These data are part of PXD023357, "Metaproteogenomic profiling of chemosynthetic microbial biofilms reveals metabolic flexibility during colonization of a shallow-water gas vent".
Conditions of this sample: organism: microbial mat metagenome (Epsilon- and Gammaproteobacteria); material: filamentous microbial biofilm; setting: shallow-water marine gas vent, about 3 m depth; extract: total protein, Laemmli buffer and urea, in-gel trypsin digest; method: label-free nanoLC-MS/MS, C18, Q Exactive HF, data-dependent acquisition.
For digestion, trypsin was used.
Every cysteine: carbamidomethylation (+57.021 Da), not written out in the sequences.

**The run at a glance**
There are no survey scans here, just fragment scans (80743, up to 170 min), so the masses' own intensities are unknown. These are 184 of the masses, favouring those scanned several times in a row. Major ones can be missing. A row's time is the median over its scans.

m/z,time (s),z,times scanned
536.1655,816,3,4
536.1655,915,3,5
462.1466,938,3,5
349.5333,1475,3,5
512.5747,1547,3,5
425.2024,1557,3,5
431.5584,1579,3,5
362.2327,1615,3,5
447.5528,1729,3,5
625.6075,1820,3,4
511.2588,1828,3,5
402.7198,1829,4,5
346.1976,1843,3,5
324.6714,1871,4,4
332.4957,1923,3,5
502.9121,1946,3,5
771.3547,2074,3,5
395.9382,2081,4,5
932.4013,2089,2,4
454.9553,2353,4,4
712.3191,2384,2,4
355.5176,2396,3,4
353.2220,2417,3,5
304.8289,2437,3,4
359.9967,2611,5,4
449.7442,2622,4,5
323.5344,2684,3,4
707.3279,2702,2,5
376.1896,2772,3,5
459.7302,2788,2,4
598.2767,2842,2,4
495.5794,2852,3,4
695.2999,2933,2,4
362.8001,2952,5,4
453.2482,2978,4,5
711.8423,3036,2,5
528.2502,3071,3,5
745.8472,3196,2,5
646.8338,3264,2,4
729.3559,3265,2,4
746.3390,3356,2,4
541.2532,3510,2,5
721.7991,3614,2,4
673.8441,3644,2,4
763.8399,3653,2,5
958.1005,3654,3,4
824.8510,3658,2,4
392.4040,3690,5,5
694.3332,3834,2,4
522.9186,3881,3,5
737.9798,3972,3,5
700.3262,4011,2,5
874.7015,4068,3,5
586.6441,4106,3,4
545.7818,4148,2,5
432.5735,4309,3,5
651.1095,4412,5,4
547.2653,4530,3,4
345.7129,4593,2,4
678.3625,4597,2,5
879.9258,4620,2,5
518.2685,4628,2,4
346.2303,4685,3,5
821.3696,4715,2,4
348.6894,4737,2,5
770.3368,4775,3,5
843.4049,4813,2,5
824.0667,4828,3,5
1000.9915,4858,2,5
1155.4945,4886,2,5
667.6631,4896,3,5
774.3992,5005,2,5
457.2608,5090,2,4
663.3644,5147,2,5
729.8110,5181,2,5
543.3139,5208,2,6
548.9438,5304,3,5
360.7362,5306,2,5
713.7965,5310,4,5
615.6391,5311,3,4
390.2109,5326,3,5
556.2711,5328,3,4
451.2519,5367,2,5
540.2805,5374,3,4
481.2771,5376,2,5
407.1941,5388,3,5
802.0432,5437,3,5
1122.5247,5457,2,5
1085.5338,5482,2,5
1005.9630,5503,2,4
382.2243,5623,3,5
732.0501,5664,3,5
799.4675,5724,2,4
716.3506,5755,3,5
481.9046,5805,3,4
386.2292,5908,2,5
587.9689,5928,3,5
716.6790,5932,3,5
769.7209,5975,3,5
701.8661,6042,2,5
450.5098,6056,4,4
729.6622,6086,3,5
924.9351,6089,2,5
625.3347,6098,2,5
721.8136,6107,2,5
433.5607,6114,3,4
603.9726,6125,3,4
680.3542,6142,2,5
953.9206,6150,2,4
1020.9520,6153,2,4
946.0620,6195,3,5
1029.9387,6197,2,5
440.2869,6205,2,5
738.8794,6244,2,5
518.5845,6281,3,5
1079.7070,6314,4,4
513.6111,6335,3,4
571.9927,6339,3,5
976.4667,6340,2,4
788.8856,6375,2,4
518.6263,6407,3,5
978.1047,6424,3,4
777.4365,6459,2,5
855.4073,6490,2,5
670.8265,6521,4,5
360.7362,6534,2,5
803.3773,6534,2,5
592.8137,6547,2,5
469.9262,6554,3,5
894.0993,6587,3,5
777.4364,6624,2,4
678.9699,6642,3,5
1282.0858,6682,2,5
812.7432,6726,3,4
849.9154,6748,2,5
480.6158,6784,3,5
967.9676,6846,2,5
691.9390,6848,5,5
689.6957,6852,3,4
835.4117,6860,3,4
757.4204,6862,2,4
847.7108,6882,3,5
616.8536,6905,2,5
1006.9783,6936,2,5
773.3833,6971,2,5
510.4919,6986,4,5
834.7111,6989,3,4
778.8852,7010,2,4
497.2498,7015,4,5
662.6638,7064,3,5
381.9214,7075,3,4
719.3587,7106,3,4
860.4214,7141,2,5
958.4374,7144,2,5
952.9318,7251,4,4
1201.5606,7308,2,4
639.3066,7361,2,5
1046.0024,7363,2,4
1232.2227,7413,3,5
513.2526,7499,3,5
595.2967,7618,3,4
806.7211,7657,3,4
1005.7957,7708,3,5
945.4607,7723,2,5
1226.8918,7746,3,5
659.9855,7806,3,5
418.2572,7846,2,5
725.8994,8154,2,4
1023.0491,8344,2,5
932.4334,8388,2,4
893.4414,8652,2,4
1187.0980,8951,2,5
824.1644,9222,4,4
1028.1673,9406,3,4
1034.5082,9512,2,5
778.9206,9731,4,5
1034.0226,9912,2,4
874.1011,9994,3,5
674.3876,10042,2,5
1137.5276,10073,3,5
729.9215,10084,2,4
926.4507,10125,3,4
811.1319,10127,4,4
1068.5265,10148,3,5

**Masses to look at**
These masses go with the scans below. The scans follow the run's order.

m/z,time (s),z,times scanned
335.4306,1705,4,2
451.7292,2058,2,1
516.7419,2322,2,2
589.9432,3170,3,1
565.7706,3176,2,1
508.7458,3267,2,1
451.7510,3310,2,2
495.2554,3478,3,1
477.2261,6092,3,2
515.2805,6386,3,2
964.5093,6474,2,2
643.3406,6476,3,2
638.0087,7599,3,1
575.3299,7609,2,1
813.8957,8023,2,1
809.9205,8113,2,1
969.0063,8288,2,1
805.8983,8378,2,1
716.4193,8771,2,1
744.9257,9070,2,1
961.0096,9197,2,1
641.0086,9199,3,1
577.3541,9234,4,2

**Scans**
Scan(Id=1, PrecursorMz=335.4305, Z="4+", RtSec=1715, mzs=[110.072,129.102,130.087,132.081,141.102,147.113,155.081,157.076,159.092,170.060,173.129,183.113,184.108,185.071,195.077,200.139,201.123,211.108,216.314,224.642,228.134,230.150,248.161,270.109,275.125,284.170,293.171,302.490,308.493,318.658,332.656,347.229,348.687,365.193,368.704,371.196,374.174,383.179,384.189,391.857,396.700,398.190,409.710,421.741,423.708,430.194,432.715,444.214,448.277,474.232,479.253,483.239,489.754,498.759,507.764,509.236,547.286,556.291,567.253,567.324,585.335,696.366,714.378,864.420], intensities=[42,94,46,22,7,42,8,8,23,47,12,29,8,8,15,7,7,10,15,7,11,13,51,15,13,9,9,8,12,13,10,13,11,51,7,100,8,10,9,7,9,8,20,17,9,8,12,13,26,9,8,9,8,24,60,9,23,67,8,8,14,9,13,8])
Possible identities:
* INPGDKEHTVTK (confident)
Peaks accounted for: 110.072 = imm H; 129.102 = y(1)-H2O; 130.087 = y(1)-NH3; 147.113 = y(1); 155.081 = internal PG; 173.129 = internal TV-CO; 183.113 = internal TV-H2O; 200.139 = a(2); 201.123 = internal TV; 211.108 = b(2)-NH3; 224.642 = y(4)++; 228.134 = b(2); 230.150 = y(2)-H2O; 248.161 = y(2); 270.109 = internal PGD; 293.171 = y(5)++; 347.229 = y(3); 348.687 = y(6)-H2O++; 371.196 = y(10)+++; 421.741 = y(7)++; 430.194 = internal GDKE; 448.277 = y(4); 479.253 = y(8)++; 498.759 = y(9)-H2O++; 507.764 = y(9)++; 547.286 = y(10)-H2O++; 556.291 = y(10)++; 567.324 = y(5)-H2O; 585.335 = y(5); 696.366 = y(6)-H2O; 714.378 = y(6)

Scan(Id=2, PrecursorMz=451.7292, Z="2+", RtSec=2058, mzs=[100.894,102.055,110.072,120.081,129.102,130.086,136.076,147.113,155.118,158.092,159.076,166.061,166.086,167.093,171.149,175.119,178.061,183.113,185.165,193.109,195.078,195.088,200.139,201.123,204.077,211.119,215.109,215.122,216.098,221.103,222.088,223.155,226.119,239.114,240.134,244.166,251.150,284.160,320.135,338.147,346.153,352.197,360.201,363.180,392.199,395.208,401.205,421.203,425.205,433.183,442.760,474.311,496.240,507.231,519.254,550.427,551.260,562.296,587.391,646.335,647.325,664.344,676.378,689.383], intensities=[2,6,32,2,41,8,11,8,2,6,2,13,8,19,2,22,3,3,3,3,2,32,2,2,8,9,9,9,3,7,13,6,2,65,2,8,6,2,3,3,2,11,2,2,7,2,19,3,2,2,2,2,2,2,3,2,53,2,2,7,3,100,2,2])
Possible identities:
* THLTSMGR (fairly confident)
Peaks accounted for: 110.072 = imm H; 158.092 = y(1)-NH3; 175.119 = y(1); 211.119 = a(2); 221.103 = b(2)-H2O; 223.155 = internal HL-CO; 239.114 = b(2); 251.150 = internal HL; 346.153 = y(3)-NH3; 352.197 = b(3); 363.180 = y(3); 392.199 = y(7)-H2O++; 401.205 = y(7)++; 433.183 = y(4)-NH3; 551.260 = y(5); 646.335 = y(6)-H2O; 664.344 = y(6)

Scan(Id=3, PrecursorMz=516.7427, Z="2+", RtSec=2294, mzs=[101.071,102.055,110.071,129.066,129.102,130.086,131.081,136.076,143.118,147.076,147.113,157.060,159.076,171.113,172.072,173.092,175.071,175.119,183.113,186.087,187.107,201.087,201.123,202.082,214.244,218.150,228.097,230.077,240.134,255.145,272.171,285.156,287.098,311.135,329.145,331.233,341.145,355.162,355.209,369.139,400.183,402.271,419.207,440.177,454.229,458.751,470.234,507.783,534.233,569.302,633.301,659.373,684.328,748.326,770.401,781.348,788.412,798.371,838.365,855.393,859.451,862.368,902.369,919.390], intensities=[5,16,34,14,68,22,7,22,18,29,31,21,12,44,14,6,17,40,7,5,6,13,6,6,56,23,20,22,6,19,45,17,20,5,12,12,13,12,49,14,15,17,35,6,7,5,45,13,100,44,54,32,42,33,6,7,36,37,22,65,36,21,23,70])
Possible identities:
* LGNDVDM[+15.9949]PR (confident)
Peaks accounted for: 143.118 = a(2); 171.113 = b(2); 175.119 = y(1); 255.145 = y(2)-NH3; 272.171 = y(2); 285.156 = b(3); 287.098 = internal GND; 329.145 = internal NDV; 355.209 = y(3)-CH4SO; 400.183 = b(4); 419.207 = y(3); 470.234 = y(4)-CH4SO; 534.233 = y(4); 569.302 = y(5)-CH4SO; 633.301 = y(5); 684.328 = y(6)-CH4SO; 748.326 = y(6); 798.371 = y(7)-CH4SO; 855.393 = y(8)-CH4SO; 862.368 = y(7); 902.369 = y(8)-NH3; 919.390 = y(8)

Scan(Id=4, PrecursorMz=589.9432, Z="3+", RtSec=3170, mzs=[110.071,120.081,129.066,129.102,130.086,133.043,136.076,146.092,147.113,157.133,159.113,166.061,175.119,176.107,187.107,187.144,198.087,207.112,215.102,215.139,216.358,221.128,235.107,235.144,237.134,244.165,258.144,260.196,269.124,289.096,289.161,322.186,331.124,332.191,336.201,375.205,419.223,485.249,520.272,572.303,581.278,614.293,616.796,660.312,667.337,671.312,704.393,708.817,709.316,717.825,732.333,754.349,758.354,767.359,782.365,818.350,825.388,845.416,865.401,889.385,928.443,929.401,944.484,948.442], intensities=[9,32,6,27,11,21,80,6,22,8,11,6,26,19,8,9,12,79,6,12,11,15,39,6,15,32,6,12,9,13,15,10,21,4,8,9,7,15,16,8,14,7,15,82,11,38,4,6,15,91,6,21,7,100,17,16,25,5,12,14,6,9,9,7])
Possible identities:
* AYVDSASEEEIRENR (confident)
Peaks accounted for: 136.076 = imm Y; 175.119 = y(1); 187.107 = internal VD-CO; 207.112 = a(2); 215.102 = internal VD; 235.107 = b(2); 289.161 = y(2); 581.278 = y(9)++; 616.796 = y(10)++; 660.312 = y(11)++; 708.817 = y(12)-H2O++; 709.316 = y(12)-NH3++; 717.825 = y(12)++; 758.354 = y(13)-H2O++; 767.359 = y(13)++; 928.443 = y(7)-NH3

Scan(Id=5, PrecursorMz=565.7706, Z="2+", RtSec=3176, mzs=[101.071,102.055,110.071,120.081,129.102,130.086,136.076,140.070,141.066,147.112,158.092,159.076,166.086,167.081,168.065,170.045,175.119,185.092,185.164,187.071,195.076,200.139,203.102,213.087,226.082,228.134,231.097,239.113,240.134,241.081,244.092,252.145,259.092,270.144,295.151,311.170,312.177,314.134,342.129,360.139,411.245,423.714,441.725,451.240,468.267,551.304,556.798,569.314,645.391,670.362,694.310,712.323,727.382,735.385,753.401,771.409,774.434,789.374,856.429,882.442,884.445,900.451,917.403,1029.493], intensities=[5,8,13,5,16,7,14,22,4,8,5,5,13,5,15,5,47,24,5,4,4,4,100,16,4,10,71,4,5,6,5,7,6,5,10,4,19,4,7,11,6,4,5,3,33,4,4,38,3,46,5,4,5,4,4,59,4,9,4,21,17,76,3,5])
Possible identities:
* TEETTTGVHR (fairly confident)
Peaks accounted for: 102.055 = imm E; 110.071 = imm H; 141.066 = internal TG-H2O; 158.092 = y(1)-NH3; 159.076 = internal TG; 175.119 = y(1); 203.102 = a(2); 213.087 = b(2)-H2O; 231.097 = b(2); 241.081 = internal EE-H2O; 259.092 = internal EE; 295.151 = y(2)-NH3; 312.177 = y(2); 342.129 = b(3)-H2O; 360.139 = b(3); 411.245 = y(3); 441.725 = y(8)-H2O++; 451.240 = y(4)-NH3; 468.267 = y(4); 551.304 = y(5)-H2O; 569.314 = y(5); 670.362 = y(6); 753.401 = y(7)-H2O; 771.409 = y(7); 882.442 = y(8)-H2O; 900.451 = y(8); 1029.493 = y(9)

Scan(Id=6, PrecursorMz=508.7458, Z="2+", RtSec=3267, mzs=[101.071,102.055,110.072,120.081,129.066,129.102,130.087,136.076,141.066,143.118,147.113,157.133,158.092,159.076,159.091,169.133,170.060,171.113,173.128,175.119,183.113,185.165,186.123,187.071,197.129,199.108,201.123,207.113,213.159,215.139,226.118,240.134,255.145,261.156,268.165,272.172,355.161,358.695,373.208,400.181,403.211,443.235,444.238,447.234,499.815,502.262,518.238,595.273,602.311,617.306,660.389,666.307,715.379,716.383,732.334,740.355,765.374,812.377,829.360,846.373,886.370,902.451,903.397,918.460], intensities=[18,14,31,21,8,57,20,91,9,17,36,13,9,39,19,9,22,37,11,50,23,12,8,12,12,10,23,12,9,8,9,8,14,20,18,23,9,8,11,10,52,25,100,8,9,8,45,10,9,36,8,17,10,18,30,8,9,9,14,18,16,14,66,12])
Relative to scan 3, this peptide measures about 15.99 Da lighter. Recurring here: scan 3's b(2), b(4), y(1) and y(2). Shifted by that mass: that scan's y(3) to 403.211, y(4) to 518.238, y(5) to 617.306, y(6) to 732.334, y(7) to 846.373.
Possible identities:
* LGNDVDMPR (confident)
Peaks accounted for: 143.118 = a(2); 158.092 = y(1)-NH3; 171.113 = b(2); 175.119 = y(1); 255.145 = y(2)-NH3; 272.172 = y(2); 400.181 = b(4); 403.211 = y(3); 518.238 = y(4); 617.306 = y(5); 732.334 = y(6); 846.373 = y(7); 886.370 = y(8)-NH3; 903.397 = y(8)

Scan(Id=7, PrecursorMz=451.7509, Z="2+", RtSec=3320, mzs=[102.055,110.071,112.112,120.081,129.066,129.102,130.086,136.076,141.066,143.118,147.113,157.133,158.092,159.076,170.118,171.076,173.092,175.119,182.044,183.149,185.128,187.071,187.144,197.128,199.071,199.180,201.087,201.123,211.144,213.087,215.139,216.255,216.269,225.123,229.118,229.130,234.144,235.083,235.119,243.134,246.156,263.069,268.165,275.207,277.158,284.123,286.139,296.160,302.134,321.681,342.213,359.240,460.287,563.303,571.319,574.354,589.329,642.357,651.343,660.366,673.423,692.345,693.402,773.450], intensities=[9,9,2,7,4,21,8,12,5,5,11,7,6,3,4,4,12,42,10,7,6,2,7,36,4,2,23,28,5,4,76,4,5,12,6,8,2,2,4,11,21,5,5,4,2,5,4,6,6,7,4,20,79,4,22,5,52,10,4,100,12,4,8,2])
Possible identities: unidentified

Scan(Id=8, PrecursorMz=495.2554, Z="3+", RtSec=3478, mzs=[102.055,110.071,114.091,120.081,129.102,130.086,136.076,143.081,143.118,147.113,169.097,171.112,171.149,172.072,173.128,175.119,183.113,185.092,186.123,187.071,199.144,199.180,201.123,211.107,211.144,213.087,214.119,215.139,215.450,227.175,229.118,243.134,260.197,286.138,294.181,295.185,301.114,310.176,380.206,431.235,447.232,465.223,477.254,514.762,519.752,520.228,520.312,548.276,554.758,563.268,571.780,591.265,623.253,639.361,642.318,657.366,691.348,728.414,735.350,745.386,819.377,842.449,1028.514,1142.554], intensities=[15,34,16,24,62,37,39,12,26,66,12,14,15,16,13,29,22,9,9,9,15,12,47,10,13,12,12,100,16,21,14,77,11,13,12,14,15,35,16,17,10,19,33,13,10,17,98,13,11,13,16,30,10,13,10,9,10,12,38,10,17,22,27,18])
Possible identities: no reliable match

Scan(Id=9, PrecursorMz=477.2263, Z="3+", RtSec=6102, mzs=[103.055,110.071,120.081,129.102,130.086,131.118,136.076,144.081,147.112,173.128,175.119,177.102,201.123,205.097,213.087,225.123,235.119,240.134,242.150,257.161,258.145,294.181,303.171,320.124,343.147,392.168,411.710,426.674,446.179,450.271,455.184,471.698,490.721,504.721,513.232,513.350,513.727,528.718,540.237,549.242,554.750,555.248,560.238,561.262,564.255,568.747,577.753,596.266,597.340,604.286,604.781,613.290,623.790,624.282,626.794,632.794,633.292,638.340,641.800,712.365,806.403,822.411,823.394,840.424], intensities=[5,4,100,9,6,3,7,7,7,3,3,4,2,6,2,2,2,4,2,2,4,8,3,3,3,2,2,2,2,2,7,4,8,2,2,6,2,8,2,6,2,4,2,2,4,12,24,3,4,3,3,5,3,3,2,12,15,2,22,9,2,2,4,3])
Possible identities: unidentified

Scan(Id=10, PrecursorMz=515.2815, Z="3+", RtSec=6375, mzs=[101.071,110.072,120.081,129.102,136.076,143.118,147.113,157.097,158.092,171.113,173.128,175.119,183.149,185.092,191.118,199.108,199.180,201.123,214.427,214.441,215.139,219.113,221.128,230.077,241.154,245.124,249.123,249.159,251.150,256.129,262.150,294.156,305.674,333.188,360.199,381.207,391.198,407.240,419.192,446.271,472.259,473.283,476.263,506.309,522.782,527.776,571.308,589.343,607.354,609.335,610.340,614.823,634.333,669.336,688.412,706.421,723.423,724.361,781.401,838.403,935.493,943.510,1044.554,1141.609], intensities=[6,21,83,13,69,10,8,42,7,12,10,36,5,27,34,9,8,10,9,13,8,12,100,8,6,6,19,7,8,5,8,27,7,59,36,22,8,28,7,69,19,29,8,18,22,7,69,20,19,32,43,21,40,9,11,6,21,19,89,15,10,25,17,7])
Possible identities:
* GVHIVTVNDYLASR (tentative)
* GVHLVTVNDYLASR (tentative)
Leucine and isoleucine cannot be told apart here.
Peaks accounted for (first sequence): 110.072 = imm H; 129.102 = a(2); 136.076 = imm Y; 157.097 = b(2); 158.092 = y(1)-NH3; 175.119 = y(1); 245.124 = y(2)-NH3; 262.150 = y(2); 294.156 = b(3); 333.188 = y(3); 407.240 = b(4); 446.271 = y(4); 506.309 = b(5); 589.343 = b(6)-H2O; 607.354 = b(6); 609.335 = y(5); 688.412 = b(7)-H2O; 706.421 = b(7); 724.361 = y(6); 838.403 = y(7); 935.493 = b(9)

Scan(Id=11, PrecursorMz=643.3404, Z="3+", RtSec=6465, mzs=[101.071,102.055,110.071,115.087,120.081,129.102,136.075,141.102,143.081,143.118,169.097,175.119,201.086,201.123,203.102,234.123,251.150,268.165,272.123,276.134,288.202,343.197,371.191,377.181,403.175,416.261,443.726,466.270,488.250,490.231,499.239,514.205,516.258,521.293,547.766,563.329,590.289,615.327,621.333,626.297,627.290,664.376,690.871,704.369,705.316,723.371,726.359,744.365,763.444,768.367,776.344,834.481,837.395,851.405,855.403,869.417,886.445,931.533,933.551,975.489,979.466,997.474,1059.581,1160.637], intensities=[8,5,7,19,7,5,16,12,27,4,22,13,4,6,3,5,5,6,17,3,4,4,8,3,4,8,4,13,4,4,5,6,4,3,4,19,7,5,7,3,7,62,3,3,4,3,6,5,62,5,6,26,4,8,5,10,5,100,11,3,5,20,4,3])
Possible identities:
* AAEVLHM[+15.9949]TQPAVTFQIR (confident)
Peaks accounted for: 101.071 = imm Q; 102.055 = imm E; 110.071 = imm H; 115.087 = a(2); 120.081 = imm F; 141.102 = internal PA-CO; 143.081 = b(2); 169.097 = internal PA; 175.119 = y(1); 201.086 = internal AE; 201.123 = internal VT; 251.150 = internal LH; 268.165 = internal PAV; 272.123 = b(3); 276.134 = internal FQ; 288.202 = y(2); 343.197 = a(4); 371.191 = b(4); 377.181 = internal TFQ; 416.261 = y(3); 466.270 = y(8)++; 490.231 = b(9)-H2O++; 499.239 = b(9)++; 514.205 = internal HM[+15.9949]TQ; 521.293 = y(9)-H2O++; 547.766 = b(10)++; 563.329 = y(4); 621.333 = b(6); 664.376 = y(5); 704.369 = b(7)-CH4SO; 763.444 = y(6); 768.367 = b(7); 834.481 = y(7); 851.405 = b(8)-H2O; 869.417 = b(8); 931.533 = y(8); 979.466 = b(9)-H2O; 997.474 = b(9); 1160.637 = y(10)

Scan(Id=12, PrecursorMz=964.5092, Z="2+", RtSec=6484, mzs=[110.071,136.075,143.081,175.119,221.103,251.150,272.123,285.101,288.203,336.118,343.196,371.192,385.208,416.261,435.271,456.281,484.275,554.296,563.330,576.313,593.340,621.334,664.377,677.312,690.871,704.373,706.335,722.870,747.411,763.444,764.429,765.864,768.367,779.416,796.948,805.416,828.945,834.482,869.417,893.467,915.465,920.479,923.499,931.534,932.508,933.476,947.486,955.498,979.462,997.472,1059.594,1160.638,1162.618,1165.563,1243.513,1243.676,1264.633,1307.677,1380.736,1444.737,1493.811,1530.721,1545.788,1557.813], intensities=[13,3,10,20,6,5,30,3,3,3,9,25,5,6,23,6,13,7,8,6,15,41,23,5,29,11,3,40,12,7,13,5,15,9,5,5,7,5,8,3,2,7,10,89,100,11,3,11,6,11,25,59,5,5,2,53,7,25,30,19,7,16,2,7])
The same neutral mass as scan 11, at another charge and at about the same time. Shared peaks include scan 11's y(2), y(3), y(4), y(5), y(6), y(7), y(8) and y(10).
Possible identities:
* AAEVLHM[+15.9949]TQPAVTFQIR (confident)
Peaks accounted for: 110.071 = imm H; 143.081 = b(2); 175.119 = y(1); 251.150 = internal LH; 272.123 = b(3); 285.101 = internal HM[+15.9949]; 288.203 = y(2); 343.196 = a(4); 371.192 = b(4); 416.261 = y(3); 456.281 = a(5); 484.275 = b(5); 563.330 = y(4); 593.340 = a(6); 621.334 = b(6); 664.377 = y(5); 690.871 = y(12)-CH4SO++; 704.373 = b(7)-CH4SO; 722.870 = y(12)++; 747.411 = y(13)-CH4SO++; 763.444 = y(6); 768.367 = b(7); 779.416 = y(13)++; 796.948 = y(14)-CH4SO++; 805.416 = b(8)-CH4SO; 828.945 = y(14)++; 834.482 = y(7); 869.417 = b(8); 893.467 = y(15)++; 920.479 = y(16)-NH3++; 931.534 = y(8); 932.508 = prec-CH4SO++; 933.476 = b(9)-CH4SO; 955.498 = prec-H2O++; 979.462 = b(9)-H2O; 997.472 = b(9); 1059.594 = y(9); 1160.638 = y(10); 1165.563 = b(11); 1243.676 = y(11)-CH4SO; 1264.633 = b(12); 1307.677 = y(11); 1380.736 = y(12)-CH4SO; 1444.737 = y(12); 1493.811 = y(13)-CH4SO; 1557.813 = y(13)

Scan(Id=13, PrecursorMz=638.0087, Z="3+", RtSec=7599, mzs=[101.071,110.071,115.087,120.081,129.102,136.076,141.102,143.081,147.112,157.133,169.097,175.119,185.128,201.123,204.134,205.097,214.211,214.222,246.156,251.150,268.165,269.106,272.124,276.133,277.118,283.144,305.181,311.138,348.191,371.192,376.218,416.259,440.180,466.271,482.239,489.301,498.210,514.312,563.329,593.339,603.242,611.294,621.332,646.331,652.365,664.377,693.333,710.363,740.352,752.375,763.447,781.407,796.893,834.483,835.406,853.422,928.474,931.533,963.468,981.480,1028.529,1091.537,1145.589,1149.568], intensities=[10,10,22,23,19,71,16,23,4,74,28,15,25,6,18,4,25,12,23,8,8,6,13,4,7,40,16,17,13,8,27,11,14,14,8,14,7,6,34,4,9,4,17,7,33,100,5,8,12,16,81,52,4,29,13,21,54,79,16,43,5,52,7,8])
Compared with scan 11, the neutral mass is about 16.00 Da lighter. Recurring here: that scan's y(1), y(3), y(4), y(5), y(6), y(7), y(8) and y(8)++. Shifted by that mass: that scan's b(7) to 752.375, b(8) to 853.422, b(9) to 981.480.
Possible identities:
* AAEVLHMTQPAVTFQIR (confident)
Peaks accounted for: 101.071 = imm Q; 110.071 = imm H; 115.087 = a(2); 120.081 = imm F; 141.102 = internal PA-CO; 143.081 = b(2); 169.097 = internal PA; 175.119 = y(1); 201.123 = internal VT; 251.150 = internal LH; 268.165 = internal PAV; 269.106 = internal HM; 272.124 = b(3); 276.133 = internal FQ; 348.191 = internal VTF; 371.192 = b(4); 416.259 = y(3); 466.271 = y(8)++; 482.239 = b(9)-H2O++; 498.210 = internal HMTQ; 563.329 = y(4); 593.339 = a(6); 621.332 = b(6); 664.377 = y(5); 752.375 = b(7); 763.447 = y(6); 834.483 = y(7); 835.406 = b(8)-H2O; 853.422 = b(8); 931.533 = y(8); 963.468 = b(9)-H2O; 981.480 = b(9); 1149.568 = b(11)

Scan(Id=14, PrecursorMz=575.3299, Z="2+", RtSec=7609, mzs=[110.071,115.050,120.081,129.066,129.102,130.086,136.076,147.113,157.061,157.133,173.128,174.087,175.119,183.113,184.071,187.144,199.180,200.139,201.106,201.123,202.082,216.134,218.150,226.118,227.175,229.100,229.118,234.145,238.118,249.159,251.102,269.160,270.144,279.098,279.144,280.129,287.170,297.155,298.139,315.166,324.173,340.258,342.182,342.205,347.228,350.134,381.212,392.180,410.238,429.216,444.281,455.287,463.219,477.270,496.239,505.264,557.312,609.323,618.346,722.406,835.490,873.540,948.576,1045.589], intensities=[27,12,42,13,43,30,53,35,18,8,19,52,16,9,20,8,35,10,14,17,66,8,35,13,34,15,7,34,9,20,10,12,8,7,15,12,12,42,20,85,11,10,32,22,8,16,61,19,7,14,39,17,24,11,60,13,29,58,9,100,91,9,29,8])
Possible identities:
* NSLLLIDYAK (confident)
Peaks accounted for: 129.102 = y(1)-H2O; 130.086 = y(1)-NH3; 136.076 = imm Y; 147.113 = y(1); 174.087 = a(2); 184.071 = b(2)-H2O; 199.180 = internal LL-CO; 200.139 = y(2)-H2O; 201.123 = y(2)-NH3; 202.082 = b(2); 218.150 = y(2); 227.175 = internal LL; 229.118 = internal ID; 251.102 = internal DY-CO; 279.098 = internal DY; 287.170 = a(3); 297.155 = b(3)-H2O; 298.139 = b(3)-NH3; 315.166 = b(3); 340.258 = internal LLL; 350.134 = internal DYA; 381.212 = y(3); 392.180 = internal IDY; 410.238 = b(4)-H2O; 455.287 = internal LLID; 463.219 = internal IDYA; 496.239 = y(4); 505.264 = internal LIDY; 609.323 = y(5); 722.406 = y(6); 835.490 = y(7); 948.576 = y(8)

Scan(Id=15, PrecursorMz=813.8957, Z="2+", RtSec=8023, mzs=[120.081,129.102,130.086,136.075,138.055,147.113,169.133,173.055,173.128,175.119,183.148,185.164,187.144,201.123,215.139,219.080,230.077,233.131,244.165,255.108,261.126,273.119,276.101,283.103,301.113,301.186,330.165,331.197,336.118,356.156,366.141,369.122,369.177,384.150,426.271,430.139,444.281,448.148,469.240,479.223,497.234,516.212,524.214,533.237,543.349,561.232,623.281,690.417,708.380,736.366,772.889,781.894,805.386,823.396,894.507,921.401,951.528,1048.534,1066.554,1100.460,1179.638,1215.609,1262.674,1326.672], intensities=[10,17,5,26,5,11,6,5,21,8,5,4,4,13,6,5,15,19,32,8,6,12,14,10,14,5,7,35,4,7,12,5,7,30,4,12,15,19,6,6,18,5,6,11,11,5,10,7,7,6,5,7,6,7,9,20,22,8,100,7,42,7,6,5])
Possible identities:
* GDGAM[+15.9949]IN[+0.9840]GGFFVLSPK (confident)
Peaks accounted for: 120.081 = imm F; 129.102 = y(1)-H2O; 130.086 = y(1)-NH3; 147.113 = y(1); 173.055 = b(2); 173.128 = internal LS-CO; 201.123 = internal LS; 219.080 = internal AM[+15.9949]; 230.077 = b(3); 233.131 = internal M[+15.9949]I-CO; 244.165 = y(2); 261.126 = internal M[+15.9949]I; 273.119 = a(4); 276.101 = internal GAM[+15.9949]; 283.103 = b(4)-H2O; 301.113 = b(4); 331.197 = y(3); 384.150 = b(5)-CH4SO; 426.271 = y(4)-H2O; 430.139 = b(5)-H2O; 444.281 = y(4); 448.148 = b(5); 497.234 = b(6)-CH4SO; 533.237 = a(6); 543.349 = y(5); 561.232 = b(6); 690.417 = y(6); 781.894 = prec-CH4SO++; 805.386 = prec-NH3++; 894.507 = y(8); 951.528 = y(9); 1048.534 = y(10)-H2O; 1066.554 = y(10); 1179.638 = y(11); 1262.674 = y(12)-CH4SO; 1326.672 = y(12)

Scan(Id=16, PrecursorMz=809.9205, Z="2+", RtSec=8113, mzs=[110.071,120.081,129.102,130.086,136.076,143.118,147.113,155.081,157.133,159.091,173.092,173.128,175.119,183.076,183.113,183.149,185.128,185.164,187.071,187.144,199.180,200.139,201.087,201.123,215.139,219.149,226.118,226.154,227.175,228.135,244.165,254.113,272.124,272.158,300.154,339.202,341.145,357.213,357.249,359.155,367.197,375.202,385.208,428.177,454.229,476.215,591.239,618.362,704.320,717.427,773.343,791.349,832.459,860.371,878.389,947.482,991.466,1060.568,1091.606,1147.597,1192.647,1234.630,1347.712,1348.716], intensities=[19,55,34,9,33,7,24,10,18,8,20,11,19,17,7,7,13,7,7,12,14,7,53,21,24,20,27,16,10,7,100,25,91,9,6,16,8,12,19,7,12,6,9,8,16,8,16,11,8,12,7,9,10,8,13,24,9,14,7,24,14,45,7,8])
Possible identities:
* EAALSSLDDVNFIPK (confident)
Peaks accounted for: 120.081 = imm F; 129.102 = y(1)-H2O; 130.086 = y(1)-NH3; 147.113 = y(1); 157.133 = internal AL-CO; 173.092 = a(2); 173.128 = internal LS-CO; 183.076 = b(2)-H2O; 183.113 = internal LS-H2O; 185.128 = internal AL; 201.087 = b(2); 201.123 = internal LS; 226.154 = y(2)-H2O; 244.165 = y(2); 254.113 = b(3)-H2O; 272.124 = b(3); 272.158 = internal ALS; 357.213 = a(4); 357.249 = y(3); 367.197 = b(4)-H2O; 375.202 = internal NFI; 385.208 = b(4); 454.229 = b(5)-H2O; 476.215 = internal DVNF; 618.362 = y(5); 717.427 = y(6); 832.459 = y(7); 947.482 = y(8); 1060.568 = y(9); 1147.597 = y(10); 1234.630 = y(11); 1347.712 = y(12); 1348.716 = y(12) iso1

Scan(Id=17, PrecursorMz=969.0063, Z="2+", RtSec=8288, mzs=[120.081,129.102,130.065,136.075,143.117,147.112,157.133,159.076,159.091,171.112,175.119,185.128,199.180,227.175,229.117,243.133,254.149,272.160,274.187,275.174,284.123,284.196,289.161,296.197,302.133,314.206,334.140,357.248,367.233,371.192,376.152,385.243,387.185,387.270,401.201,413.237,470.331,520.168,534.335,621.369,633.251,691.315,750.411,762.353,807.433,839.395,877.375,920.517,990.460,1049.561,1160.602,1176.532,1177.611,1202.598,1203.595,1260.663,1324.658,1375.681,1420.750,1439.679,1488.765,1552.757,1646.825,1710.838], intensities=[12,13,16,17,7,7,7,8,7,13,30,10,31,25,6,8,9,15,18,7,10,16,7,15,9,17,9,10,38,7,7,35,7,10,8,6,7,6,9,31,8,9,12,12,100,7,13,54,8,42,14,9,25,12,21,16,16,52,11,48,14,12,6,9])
Possible identities:
* LLSAIDM[+15.9949]QEIGESFIVR (confident)
Peaks accounted for: 120.081 = imm F; 143.117 = internal IG-CO; 157.133 = internal AI-CO; 159.076 = internal SA; 171.112 = internal IG; 175.119 = y(1); 185.128 = internal AI; 199.180 = a(2); 227.175 = b(2); 229.117 = internal ID; 243.133 = internal EI; 254.149 = internal LSA-H2O; 272.160 = internal LSA; 274.187 = y(2); 296.197 = b(3)-H2O; 314.206 = b(3); 357.248 = a(4); 367.233 = b(4)-H2O; 371.192 = internal QEI; 376.152 = internal IDM[+15.9949]; 385.243 = b(4); 387.185 = internal SAID; 387.270 = y(3); 520.168 = internal DM[+15.9949]QE; 534.335 = y(4); 621.369 = y(5); 750.411 = y(6); 807.433 = y(7); 920.517 = y(8); 1049.561 = y(9); 1177.611 = y(10); 1324.658 = y(11); 1375.681 = y(12)-CH4SO; 1439.679 = y(12); 1488.765 = y(13)-CH4SO; 1552.757 = y(13); 1646.825 = y(15)-CH4SO; 1710.838 = y(15)

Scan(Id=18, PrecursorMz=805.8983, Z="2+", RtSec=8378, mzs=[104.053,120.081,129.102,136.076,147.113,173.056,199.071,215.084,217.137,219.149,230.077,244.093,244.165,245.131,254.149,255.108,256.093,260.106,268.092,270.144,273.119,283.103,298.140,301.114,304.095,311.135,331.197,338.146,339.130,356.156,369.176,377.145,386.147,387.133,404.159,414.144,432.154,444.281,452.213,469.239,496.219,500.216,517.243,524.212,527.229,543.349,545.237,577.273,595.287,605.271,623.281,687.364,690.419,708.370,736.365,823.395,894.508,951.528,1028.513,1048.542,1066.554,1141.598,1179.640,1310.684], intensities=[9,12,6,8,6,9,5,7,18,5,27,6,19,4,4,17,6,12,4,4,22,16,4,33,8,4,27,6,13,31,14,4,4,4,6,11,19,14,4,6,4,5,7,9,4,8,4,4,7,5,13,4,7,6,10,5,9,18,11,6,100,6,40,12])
Compared with scan 15, the neutral mass is about 15.99 Da lighter. Shared peaks include that scan's y(3), y(4), y(5), y(6), y(8), y(9), y(10) and y(11). Shifted by that mass: that scan's b(5) to 432.154, b(6) to 545.237, y(12) to 1310.684.
Possible identities:
* GDGAMIN[+0.9840]GGFFVLSPK (confident)
Peaks accounted for: 104.053 = imm M; 120.081 = imm F; 129.102 = y(1)-H2O; 147.113 = y(1); 173.056 = b(2); 217.137 = internal MI-CO; 230.077 = b(3); 244.093 = internal DGA; 244.165 = y(2); 245.131 = internal MI; 260.106 = internal GAM; 273.119 = a(4); 283.103 = b(4)-H2O; 301.114 = b(4); 331.197 = y(3); 377.145 = internal N[+0.9840]GGF; 404.159 = a(5); 414.144 = b(5)-H2O; 432.154 = b(5); 444.281 = y(4); 517.243 = a(6); 527.229 = b(6)-H2O; 543.349 = y(5); 545.237 = b(6); 690.419 = y(6); 894.508 = y(8); 951.528 = y(9); 1048.542 = y(10)-H2O; 1066.554 = y(10); 1179.640 = y(11); 1310.684 = y(12)

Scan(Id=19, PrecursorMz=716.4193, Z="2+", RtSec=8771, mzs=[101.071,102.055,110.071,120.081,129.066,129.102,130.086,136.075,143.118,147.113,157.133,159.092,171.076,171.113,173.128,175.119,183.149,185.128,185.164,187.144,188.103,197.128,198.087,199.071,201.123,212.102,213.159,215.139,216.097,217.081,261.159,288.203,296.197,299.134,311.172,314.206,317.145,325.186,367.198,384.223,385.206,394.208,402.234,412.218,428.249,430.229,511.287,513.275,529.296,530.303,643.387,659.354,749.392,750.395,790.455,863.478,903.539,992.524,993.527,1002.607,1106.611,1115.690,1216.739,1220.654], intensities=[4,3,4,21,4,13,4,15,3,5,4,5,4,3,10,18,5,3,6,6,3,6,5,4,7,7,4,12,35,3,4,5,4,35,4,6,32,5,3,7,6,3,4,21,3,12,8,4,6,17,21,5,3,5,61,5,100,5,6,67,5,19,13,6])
Possible identities:
* TNTLVIFINQIR (confident)
Peaks accounted for: 101.071 = imm Q; 120.081 = imm F; 175.119 = y(1); 185.164 = internal LV-CO; 187.144 = internal TL-CO; 188.103 = a(2); 197.128 = internal TL-H2O; 198.087 = b(2)-H2O; 199.071 = b(2)-NH3; 213.159 = internal LV; 215.139 = internal TL; 216.097 = b(2); 261.159 = internal IF; 288.203 = y(2); 296.197 = internal TLV-H2O; 299.134 = b(3)-H2O; 314.206 = internal TLV; 317.145 = b(3); 402.234 = a(4); 412.218 = b(4)-H2O; 428.249 = internal NTLV; 430.229 = b(4); 511.287 = b(5)-H2O; 513.275 = y(4)-NH3; 529.296 = b(5); 530.303 = y(4); 643.387 = y(5); 790.455 = y(6); 903.539 = y(7); 1002.607 = y(8); 1115.690 = y(9); 1216.739 = y(10)

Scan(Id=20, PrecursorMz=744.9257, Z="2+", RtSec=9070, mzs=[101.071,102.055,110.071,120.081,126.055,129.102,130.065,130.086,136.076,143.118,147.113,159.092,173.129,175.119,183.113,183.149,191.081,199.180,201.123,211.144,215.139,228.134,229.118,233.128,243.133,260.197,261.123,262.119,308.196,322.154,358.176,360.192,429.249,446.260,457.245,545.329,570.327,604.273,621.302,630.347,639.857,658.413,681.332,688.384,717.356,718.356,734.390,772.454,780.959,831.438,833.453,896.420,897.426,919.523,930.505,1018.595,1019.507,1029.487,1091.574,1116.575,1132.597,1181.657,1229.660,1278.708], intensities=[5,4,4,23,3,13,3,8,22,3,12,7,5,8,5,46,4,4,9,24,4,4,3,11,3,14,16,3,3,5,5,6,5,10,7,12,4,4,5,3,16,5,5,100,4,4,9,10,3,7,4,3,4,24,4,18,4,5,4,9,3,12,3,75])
Possible identities:
* LPPYVFNIVGELK (confident)
Peaks accounted for: 102.055 = imm E; 120.081 = imm F; 129.102 = y(1)-H2O; 130.086 = y(1)-NH3; 136.076 = imm Y; 147.113 = y(1); 183.149 = a(2); 211.144 = b(2); 215.139 = internal EL-CO; 228.134 = internal NI; 233.128 = internal PY-CO; 243.133 = internal EL; 260.197 = y(2); 261.123 = internal PY; 262.119 = internal FN; 308.196 = b(3); 358.176 = internal PPY; 360.192 = internal PYV; 446.260 = y(4); 457.245 = internal PPYV; 545.329 = y(5); 570.327 = b(5); 621.302 = internal PYVFN; 639.857 = y(11)++; 658.413 = y(6); 688.384 = y(12)++; 718.356 = internal PPYVFN; 734.390 = internal PYVFNI; 772.454 = y(7); 831.438 = b(7); 919.523 = y(8); 1018.595 = y(9); 1181.657 = y(10); 1229.660 = b(11); 1278.708 = y(11)

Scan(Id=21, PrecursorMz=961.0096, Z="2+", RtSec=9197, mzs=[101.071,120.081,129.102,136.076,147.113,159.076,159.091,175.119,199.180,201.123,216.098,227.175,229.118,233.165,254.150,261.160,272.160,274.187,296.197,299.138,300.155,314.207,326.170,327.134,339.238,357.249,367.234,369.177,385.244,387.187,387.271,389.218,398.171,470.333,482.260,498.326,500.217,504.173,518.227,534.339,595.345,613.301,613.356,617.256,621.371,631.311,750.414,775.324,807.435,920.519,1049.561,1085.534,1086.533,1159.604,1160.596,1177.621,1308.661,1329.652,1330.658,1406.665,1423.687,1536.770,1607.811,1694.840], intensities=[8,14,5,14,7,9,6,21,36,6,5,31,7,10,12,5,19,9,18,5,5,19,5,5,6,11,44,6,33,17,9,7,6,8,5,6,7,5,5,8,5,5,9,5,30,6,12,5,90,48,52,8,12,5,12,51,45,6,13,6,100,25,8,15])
Relative to scan 17, this peptide measures about 15.99 Da lighter. Recurring here: scan 17's y(3), y(4), y(5), y(6), y(7), y(8), y(9) and y(10). Moved by the same mass: scan 17's y(11) to 1308.661, y(12) to 1423.687, y(13) to 1536.770, y(15) to 1694.840.
Possible identities:
* LLSAIDMQEIGESFIVR (confident)
Peaks accounted for: 101.071 = imm Q; 120.081 = imm F; 159.076 = internal SA; 175.119 = y(1); 199.180 = a(2); 201.123 = internal LS; 227.175 = b(2); 229.118 = internal ID; 233.165 = internal FI-CO; 254.150 = internal LSA-H2O; 261.160 = internal FI; 272.160 = internal LSA; 274.187 = y(2); 296.197 = b(3)-H2O; 300.155 = internal AID; 314.207 = b(3); 357.249 = a(4); 367.234 = b(4)-H2O; 385.244 = b(4); 387.187 = internal SAID; 387.271 = y(3); 470.333 = a(5); 498.326 = b(5); 504.173 = internal DMQE; 534.339 = y(4); 595.345 = b(6)-H2O; 613.356 = b(6); 621.371 = y(5); 750.414 = y(6); 807.435 = y(7); 920.519 = y(8); 1049.561 = y(9); 1159.604 = y(10)-H2O; 1160.596 = y(10)-NH3; 1177.621 = y(10); 1308.661 = y(11); 1406.665 = y(12)-NH3; 1423.687 = y(12); 1536.770 = y(13); 1607.811 = y(14); 1694.840 = y(15)

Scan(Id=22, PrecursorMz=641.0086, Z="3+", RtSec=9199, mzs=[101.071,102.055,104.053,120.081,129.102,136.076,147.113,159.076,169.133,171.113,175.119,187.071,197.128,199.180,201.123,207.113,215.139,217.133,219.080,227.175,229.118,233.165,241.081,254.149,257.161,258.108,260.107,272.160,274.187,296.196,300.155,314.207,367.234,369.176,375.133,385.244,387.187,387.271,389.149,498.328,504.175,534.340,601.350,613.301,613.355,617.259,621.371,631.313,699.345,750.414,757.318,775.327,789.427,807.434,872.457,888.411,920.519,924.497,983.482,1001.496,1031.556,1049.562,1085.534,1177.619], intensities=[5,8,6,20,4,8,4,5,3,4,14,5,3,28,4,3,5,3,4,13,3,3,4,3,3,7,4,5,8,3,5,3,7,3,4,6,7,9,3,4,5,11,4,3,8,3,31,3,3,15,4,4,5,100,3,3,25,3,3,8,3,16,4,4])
Same neutral mass as scan 21, in a different charge state and at about the same time. Recurring here: that scan's y(3), y(4), y(5), y(6), y(7), y(8), y(9) and y(10).
Possible identities:
* LLSAIDMQEIGESFIVR (confident)
Peaks accounted for: 101.071 = imm Q; 102.055 = imm E; 104.053 = imm M; 120.081 = imm F; 159.076 = internal SA; 171.113 = internal IG; 175.119 = y(1); 187.071 = internal GE; 199.180 = a(2); 201.123 = internal LS; 227.175 = b(2); 229.118 = internal ID; 254.149 = internal LSA-H2O; 257.161 = y(2)-NH3; 258.108 = internal QE; 260.107 = internal MQ; 272.160 = internal LSA; 274.187 = y(2); 296.196 = b(3)-H2O; 300.155 = internal AID; 314.207 = b(3); 367.234 = b(4)-H2O; 375.133 = internal DMQ; 385.244 = b(4); 387.187 = internal SAID; 387.271 = y(3); 389.149 = internal MQE; 498.328 = b(5); 504.175 = internal DMQE; 534.340 = y(4); 613.355 = b(6); 621.371 = y(5); 750.414 = y(6); 789.427 = y(7)-H2O; 807.434 = y(7); 872.457 = b(8); 920.519 = y(8); 983.482 = b(9)-H2O; 1001.496 = b(9); 1031.556 = y(9)-H2O; 1049.562 = y(9); 1177.619 = y(10)

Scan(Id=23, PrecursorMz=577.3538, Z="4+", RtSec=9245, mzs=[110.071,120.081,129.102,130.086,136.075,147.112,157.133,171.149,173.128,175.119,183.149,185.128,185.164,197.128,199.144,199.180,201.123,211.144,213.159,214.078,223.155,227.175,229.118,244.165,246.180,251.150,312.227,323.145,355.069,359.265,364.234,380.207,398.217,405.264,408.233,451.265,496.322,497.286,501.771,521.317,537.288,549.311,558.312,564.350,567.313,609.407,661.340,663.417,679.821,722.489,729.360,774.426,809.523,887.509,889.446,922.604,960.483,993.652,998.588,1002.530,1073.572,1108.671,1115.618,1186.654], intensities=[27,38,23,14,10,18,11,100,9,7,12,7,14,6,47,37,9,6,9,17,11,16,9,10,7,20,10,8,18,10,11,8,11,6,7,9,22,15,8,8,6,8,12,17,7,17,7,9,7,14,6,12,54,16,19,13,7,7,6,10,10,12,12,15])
Possible identities:
* VVIIANHPLGALDALSLIHLVK (confident)
Peaks accounted for: 110.071 = imm H; 129.102 = y(1)-H2O; 130.086 = y(1)-NH3; 147.112 = y(1); 171.149 = a(2); 199.144 = b(2); 246.180 = y(2); 312.227 = b(3); 323.145 = internal ANH; 359.265 = y(3); 364.234 = internal LIH; 405.264 = y(7)++; 451.265 = internal SLIH; 496.322 = y(4); 567.313 = internal PLGALD; 609.407 = y(5); 722.489 = y(6); 809.523 = y(7); 922.604 = y(8); 993.652 = y(9); 1108.671 = y(10)

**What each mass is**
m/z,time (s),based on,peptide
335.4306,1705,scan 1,INPGDKEHTVTK
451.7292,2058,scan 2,THLTSMGR
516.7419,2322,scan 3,LGNDVDM[+15.9949]PR
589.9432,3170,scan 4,AYVDSASEEEIRENR
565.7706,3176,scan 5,TEETTTGVHR
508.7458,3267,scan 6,LGNDVDMPR
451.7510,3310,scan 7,unassigned
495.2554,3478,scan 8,unassigned
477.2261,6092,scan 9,unassigned
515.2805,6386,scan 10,GVHIVTVNDYLASR (I or L uncertain)
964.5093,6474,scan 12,AAEVLHM[+15.9949]TQPAVTFQIR
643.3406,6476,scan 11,AAEVLHM[+15.9949]TQPAVTFQIR
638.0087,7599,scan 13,AAEVLHMTQPAVTFQIR
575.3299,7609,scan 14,NSLLLIDYAK
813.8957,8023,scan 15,GDGAM[+15.9949]IN[+0.9840]GGFFVLSPK
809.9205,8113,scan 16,EAALSSLDDVNFIPK
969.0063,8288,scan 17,LLSAIDM[+15.9949]QEIGESFIVR
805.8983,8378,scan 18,GDGAMIN[+0.9840]GGFFVLSPK
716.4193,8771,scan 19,TNTLVIFINQIR
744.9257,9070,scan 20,LPPYVFNIVGELK
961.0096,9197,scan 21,LLSAIDMQEIGESFIVR
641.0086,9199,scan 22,LLSAIDMQEIGESFIVR
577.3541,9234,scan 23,VVIIANHPLGALDALSLIHLVK